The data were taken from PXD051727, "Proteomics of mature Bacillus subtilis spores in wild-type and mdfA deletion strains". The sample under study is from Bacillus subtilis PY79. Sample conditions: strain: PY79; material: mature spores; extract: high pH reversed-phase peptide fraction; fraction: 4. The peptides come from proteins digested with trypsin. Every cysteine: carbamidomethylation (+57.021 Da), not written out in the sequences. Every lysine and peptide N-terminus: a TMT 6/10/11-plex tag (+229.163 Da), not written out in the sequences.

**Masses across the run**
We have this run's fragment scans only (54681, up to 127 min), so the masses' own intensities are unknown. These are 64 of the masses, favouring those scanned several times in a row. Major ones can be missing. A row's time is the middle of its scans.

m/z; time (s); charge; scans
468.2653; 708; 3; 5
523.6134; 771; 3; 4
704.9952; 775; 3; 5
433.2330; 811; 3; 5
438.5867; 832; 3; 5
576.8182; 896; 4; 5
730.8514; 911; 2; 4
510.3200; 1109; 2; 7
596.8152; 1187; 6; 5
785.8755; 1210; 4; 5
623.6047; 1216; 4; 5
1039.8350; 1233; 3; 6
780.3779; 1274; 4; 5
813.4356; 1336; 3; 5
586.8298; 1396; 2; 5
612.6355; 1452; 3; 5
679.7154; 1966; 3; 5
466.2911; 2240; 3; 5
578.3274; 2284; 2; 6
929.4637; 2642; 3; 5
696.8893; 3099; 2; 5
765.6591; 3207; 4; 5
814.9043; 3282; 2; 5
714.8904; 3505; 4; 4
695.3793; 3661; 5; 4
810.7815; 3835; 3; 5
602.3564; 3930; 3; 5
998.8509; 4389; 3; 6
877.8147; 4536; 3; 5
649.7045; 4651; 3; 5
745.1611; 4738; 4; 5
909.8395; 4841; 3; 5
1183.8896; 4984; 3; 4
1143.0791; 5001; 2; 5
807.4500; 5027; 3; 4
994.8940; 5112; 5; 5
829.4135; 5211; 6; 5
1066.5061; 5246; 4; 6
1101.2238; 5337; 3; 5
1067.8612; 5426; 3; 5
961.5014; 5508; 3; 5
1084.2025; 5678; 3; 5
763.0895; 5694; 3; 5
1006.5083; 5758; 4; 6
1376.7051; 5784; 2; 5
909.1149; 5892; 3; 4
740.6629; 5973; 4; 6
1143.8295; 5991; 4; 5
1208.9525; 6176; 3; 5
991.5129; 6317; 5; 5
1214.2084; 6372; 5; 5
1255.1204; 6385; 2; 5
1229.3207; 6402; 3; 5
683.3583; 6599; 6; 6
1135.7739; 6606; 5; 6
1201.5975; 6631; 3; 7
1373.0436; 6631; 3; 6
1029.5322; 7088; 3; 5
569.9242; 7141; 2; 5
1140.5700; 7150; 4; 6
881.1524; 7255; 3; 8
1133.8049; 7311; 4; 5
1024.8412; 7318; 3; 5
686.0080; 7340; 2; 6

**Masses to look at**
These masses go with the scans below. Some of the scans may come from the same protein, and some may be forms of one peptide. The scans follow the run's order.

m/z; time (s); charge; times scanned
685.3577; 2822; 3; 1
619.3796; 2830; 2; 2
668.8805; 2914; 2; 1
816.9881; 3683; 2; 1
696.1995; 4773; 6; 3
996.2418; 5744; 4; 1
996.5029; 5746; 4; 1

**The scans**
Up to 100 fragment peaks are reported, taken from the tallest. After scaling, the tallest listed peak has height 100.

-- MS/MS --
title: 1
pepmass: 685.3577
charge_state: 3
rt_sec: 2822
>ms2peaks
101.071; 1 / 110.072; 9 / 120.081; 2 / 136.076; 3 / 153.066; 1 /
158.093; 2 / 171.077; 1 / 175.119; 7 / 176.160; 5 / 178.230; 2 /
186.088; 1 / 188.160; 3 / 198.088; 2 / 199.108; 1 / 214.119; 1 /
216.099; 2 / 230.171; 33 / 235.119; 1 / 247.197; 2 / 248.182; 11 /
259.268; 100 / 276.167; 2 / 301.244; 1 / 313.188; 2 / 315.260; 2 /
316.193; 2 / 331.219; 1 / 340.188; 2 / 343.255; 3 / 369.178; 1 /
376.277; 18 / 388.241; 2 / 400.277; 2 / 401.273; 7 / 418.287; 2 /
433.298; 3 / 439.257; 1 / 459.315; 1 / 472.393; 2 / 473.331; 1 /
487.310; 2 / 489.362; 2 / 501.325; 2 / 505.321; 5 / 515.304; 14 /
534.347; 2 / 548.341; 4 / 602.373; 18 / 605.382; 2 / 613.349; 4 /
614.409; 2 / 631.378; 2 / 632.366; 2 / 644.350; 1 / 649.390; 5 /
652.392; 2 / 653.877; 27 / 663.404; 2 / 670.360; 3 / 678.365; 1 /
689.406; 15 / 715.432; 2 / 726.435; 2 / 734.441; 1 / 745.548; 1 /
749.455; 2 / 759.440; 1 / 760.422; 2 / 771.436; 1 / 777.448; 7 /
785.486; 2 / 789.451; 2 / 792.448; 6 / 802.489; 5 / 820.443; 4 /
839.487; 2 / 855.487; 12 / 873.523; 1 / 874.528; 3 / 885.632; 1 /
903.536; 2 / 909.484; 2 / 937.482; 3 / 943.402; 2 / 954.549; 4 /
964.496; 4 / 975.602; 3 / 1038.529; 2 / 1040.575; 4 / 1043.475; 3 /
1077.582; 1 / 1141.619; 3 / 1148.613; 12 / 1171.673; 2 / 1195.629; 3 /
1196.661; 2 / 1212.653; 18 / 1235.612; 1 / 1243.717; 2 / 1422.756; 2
Annotated peaks: no assignments
Call: none found

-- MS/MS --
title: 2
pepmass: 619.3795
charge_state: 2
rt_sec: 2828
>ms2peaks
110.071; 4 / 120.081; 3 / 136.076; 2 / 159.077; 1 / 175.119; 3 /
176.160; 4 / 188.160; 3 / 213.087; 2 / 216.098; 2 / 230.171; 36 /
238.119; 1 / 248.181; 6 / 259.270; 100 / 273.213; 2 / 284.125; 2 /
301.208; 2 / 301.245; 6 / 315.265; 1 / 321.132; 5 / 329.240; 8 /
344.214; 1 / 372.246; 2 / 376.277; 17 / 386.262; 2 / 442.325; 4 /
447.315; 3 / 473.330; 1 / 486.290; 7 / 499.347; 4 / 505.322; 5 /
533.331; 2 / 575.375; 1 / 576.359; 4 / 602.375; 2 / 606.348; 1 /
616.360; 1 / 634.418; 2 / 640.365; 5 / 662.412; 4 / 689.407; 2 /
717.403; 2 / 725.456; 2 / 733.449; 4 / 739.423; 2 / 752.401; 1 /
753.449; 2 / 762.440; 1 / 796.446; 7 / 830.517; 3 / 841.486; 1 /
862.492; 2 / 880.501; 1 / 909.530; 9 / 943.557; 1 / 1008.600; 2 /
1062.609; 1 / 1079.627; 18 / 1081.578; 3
Annotated peaks:
y1 +K: 376.277
y2 +E: 505.322
y3 +A: 576.359
y4 +Y: 739.423
y5 +G: 796.446
y6 +L: 909.530
b1 +V: 329.240
b2 +L: 442.325
b3 +G: 499.347
b4 +Y: 662.412
b5 +A: 733.449
b6 +E: 862.492
a1: 301.245
a4: 634.418
imm Y: 136.076
intact tag: 230.171
Call: VLGYAEK
Probability: 0.99
Source protein: Holliday junction branch migration complex subunit RuvA (ruvA, O05392)

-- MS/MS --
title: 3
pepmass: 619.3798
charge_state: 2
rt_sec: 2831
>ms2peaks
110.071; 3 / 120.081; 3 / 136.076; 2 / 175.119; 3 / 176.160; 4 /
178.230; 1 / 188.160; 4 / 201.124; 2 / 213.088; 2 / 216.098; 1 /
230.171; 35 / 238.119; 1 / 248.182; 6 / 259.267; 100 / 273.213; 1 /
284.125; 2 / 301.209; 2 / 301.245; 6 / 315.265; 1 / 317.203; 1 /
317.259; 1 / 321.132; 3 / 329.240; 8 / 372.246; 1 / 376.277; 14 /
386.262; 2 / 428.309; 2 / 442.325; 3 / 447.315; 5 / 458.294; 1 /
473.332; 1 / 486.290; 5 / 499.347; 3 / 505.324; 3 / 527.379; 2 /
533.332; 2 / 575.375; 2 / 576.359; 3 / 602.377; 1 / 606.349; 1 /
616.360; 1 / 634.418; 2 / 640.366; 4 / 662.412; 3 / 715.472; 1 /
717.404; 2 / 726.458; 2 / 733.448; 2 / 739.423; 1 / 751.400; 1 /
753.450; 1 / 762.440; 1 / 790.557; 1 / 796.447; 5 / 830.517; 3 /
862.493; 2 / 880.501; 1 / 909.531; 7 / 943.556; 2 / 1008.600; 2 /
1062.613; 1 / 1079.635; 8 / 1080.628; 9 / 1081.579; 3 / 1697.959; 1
The same precursor as scan 2 and at about the same time. Shared peaks include scan 2's b5, b6, y1, y2, y3, y4, y5 and y6.
Annotated peaks:
y1 +K: 376.277
y2 +E: 505.324
y3 +A: 576.359
y4 +Y: 739.423
y5 +G: 796.447
y6 +L: 909.531
b1 +V: 329.240
b2 +L: 442.325
b3 +G: 499.347
b4 +Y: 662.412
b5 +A: 733.448
b6 +E: 862.493
a1: 301.245
a4: 634.418
imm Y: 136.076
intact tag: 230.171
Call: VLGYAEK
Probability: 0.99
Source protein: Holliday junction branch migration complex subunit RuvA (ruvA, O05392)

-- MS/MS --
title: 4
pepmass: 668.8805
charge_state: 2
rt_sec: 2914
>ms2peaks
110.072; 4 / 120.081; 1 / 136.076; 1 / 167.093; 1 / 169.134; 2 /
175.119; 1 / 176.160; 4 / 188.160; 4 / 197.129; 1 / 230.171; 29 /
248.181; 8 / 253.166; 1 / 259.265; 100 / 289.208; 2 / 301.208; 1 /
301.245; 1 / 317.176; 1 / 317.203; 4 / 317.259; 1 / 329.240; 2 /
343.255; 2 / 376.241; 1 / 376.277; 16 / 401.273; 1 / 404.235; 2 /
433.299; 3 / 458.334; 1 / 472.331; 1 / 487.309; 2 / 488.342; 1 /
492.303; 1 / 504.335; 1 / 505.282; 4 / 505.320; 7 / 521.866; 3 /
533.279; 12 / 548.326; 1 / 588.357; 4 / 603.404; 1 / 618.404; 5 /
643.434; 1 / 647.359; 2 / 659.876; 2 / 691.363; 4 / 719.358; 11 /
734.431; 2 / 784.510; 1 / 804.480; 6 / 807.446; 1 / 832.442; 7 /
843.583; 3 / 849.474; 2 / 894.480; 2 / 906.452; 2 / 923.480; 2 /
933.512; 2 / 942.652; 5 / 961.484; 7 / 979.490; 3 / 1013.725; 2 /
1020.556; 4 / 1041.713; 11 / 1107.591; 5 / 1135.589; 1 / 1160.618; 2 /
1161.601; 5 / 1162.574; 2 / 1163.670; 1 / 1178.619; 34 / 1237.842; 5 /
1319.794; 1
Annotated peaks:
y1 +K: 376.277
y2 +E: 505.320
y3 +L: 618.404
y4 +W: 804.480
y6 +SE: 1020.556
b1 +S: 317.203
b2 +S: 404.235
b3 +E: 533.279
b4 +W: 719.358
b5 +L: 832.442
b6 +E: 961.484
y2-H2O: 487.309
a1: 289.208
a2: 376.241
a3: 505.282
a4: 691.363
prec-H2O^2: 659.876
intact tag: 230.171
Call: SSEWLEK
Probability: 0.99
Source protein: 2-succinyl-5-enolpyruvyl-6-hydroxy-3-cyclohexene-1-carboxylate synthase (menD, P23970)

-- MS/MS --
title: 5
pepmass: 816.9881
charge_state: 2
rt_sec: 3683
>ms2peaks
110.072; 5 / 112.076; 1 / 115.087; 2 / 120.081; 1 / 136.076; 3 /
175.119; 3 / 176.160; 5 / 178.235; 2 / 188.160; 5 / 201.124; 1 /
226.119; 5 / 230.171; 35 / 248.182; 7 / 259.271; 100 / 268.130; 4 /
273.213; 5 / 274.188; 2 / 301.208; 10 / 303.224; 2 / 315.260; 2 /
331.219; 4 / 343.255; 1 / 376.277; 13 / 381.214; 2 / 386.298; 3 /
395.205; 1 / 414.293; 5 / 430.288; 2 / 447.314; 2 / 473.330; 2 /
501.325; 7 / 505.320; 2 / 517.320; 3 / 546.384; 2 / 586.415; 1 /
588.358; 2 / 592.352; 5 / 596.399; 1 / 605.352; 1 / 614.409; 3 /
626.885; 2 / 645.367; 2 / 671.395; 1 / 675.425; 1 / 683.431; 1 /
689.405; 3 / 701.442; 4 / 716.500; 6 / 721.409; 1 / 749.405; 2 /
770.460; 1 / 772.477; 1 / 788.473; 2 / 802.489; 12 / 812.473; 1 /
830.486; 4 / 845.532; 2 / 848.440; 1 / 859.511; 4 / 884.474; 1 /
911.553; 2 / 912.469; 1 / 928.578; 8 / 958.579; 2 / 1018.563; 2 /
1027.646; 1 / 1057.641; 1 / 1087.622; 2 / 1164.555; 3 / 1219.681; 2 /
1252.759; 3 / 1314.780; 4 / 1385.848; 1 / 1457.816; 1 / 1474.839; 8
Annotated peaks:
y1 +K: 376.277
y2 +E: 505.320
y3 +S: 592.352
y5 +PL: 802.489
y7 +SE: 1018.563
b1 +A: 301.208
b2 +I: 414.293
b3 +S: 501.325
b4 +L: 614.409
b5 +S: 701.442
b6 +E: 830.486
b4-H2O: 596.399
b5-H2O: 683.431
b6-H2O: 812.473
a1: 273.213
a2: 386.298
a3: 473.330
a4: 586.415
intact tag: 230.171
Call: AISLSEPLSEK with an M+1 precursor
Probability: 0.98
Source protein: Lon protease 2 (lon2, P42425)

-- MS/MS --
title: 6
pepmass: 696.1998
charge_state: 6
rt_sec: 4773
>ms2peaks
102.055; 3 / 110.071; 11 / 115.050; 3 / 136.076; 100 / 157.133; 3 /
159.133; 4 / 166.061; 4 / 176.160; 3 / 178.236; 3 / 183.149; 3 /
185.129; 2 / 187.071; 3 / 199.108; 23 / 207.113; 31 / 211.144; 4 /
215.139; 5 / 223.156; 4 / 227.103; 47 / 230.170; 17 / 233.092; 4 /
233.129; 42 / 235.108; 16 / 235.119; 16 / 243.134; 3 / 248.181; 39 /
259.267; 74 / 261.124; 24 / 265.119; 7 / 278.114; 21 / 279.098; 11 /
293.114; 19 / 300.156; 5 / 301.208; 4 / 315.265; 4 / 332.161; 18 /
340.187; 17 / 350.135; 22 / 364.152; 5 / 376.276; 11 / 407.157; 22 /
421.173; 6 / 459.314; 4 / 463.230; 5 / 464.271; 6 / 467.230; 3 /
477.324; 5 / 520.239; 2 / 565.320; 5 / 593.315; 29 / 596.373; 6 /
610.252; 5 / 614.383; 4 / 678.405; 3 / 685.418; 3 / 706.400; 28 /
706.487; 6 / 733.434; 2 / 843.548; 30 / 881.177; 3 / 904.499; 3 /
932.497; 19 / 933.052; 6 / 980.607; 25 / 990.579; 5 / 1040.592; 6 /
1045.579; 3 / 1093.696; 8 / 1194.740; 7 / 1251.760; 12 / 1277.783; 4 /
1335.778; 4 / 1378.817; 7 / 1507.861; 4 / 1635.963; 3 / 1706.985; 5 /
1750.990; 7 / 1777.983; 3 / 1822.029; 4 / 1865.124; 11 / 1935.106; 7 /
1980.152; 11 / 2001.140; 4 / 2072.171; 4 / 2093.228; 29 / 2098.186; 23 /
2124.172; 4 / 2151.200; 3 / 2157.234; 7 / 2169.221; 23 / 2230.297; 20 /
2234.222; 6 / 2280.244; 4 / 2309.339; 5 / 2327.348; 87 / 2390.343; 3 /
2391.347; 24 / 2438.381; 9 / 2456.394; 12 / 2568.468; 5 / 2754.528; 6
Annotated peaks: no assignments
Call: no peptide assigned

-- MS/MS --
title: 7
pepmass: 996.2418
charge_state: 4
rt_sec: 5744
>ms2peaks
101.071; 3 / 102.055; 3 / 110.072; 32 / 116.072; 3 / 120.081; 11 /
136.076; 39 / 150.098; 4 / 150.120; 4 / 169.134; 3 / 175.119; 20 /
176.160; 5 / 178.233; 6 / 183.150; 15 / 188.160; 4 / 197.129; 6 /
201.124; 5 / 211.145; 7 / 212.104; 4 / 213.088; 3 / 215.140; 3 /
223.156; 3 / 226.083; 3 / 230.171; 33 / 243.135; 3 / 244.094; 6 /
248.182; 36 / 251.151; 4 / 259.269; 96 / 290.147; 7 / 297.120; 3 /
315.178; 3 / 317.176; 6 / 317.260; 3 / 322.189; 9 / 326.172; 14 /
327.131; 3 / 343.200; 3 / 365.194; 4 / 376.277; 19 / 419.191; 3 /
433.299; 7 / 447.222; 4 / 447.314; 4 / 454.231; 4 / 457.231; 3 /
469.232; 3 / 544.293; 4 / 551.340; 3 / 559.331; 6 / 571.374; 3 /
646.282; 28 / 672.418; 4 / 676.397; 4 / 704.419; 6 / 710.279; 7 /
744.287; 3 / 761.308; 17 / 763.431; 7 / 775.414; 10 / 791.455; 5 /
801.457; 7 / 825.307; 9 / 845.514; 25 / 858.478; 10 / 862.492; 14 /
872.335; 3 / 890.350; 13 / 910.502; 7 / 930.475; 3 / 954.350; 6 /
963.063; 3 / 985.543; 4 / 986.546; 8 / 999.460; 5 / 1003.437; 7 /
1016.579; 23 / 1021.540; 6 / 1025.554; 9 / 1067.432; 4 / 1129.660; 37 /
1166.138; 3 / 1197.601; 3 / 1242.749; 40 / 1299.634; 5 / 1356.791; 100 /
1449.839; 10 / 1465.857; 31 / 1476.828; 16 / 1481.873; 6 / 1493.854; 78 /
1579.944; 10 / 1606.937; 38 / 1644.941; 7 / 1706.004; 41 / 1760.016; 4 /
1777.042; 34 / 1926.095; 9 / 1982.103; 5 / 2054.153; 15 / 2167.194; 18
Annotated peaks:
y1 +R: 175.119
y2 +F: 322.189
y7: 775.414
b4: 704.419
b5 +S: 791.455
b6 +A: 862.492
b7 +Y: 1025.554
imm Q: 101.071
imm E: 102.055
imm H: 110.072
imm F: 120.081
imm Y: 136.076
intact tag: 230.171
Call: VFLDSAYYSEENTQIPNHIHDIFQNGLPADFR with an M+2 precursor
Probability: 0.15
Runners-up: VFLDSAYYSEENTQIPNHIHDIFQN[+0.9840]GLPADFR with an M+1 precursor, probability 0.15
The 1 Da shift has two readings: isotope or deamidation.
Source protein: Lon protease 2 (lon2, P42425), if the peptide is right

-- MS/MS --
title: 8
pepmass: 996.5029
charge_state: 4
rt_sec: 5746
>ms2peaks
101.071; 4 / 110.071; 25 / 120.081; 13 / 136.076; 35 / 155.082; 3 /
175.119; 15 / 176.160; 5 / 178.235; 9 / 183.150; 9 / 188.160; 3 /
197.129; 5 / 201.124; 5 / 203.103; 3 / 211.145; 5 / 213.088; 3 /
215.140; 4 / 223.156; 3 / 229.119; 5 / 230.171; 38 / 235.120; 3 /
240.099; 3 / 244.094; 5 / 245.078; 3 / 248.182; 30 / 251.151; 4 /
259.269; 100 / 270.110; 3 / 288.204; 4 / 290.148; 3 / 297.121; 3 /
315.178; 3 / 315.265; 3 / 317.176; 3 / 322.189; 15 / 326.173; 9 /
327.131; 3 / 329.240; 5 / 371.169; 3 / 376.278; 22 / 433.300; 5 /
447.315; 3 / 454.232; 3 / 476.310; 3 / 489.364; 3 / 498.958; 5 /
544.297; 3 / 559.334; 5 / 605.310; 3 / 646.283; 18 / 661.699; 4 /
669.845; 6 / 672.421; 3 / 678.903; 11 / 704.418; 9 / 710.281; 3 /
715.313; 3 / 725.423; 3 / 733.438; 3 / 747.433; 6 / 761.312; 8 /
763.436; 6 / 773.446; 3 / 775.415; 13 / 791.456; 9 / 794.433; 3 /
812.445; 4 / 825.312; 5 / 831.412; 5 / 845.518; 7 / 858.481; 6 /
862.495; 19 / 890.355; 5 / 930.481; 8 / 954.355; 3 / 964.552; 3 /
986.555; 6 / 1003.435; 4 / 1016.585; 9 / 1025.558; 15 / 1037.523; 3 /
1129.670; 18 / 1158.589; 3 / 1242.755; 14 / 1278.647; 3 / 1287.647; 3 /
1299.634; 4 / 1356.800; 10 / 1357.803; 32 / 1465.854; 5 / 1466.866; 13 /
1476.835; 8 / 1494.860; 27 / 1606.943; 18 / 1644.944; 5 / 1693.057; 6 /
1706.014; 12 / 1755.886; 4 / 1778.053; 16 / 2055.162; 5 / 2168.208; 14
Annotated peaks:
y1 +R: 175.119
y2 +F: 322.189
y5 +PAD: 605.310
y7 +GL: 775.415
y11: 1278.647
b1 +V: 329.240
b2 +F: 476.310
b4 +LD: 704.418
b5 +S: 791.456
b6 +A: 862.495
b7 +Y: 1025.558
b28^3: 1158.589
b5-H2O: 773.446
imm Q: 101.071
imm H: 110.071
imm F: 120.081
imm Y: 136.076
intact tag: 230.171
Call: VFLDSAYYSEENTQIPNHIHDIFQN[+0.9840]GLPADFR with an M+2 precursor
Probability: 0.80
Runners-up: VFLDSAYYSEENTQIPNHIHDIFQNGLPADFR with an M+3 precursor, probability 0.10
The 1 Da shift has two readings: isotope or deamidation.
Source protein: Lon protease 2 (lon2, P42425)

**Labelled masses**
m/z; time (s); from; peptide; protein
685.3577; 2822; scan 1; unknown; -
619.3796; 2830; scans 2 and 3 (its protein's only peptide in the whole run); VLGYAEK; ruvA (rests on one peptide)
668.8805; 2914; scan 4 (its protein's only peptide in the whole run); SSEWLEK; menD (rests on one peptide)
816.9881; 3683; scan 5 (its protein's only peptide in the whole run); AISLSEPLSEK with an M+1 precursor; lon2 (rests on one peptide)
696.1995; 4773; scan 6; unknown; -
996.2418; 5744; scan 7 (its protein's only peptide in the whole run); VFLDSAYYSEENTQIPNHIHDIFQNGLPADFR with an M+2 precursor (only a guess); lon2, if the peptide is right (rests on one peptide)
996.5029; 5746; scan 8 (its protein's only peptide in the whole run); VFLDSAYYSEENTQIPNHIHDIFQN[+0.9840]GLPADFR with an M+2 precursor (uncertain); lon2 (rests on one peptide)

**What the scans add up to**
- Scans 5 and 8: 2 peptides of Lon protease 2 (lon2, P42425). These scans cover residues 52-62 and 208-239 of its 552 residues. Scan 7 may belong here too.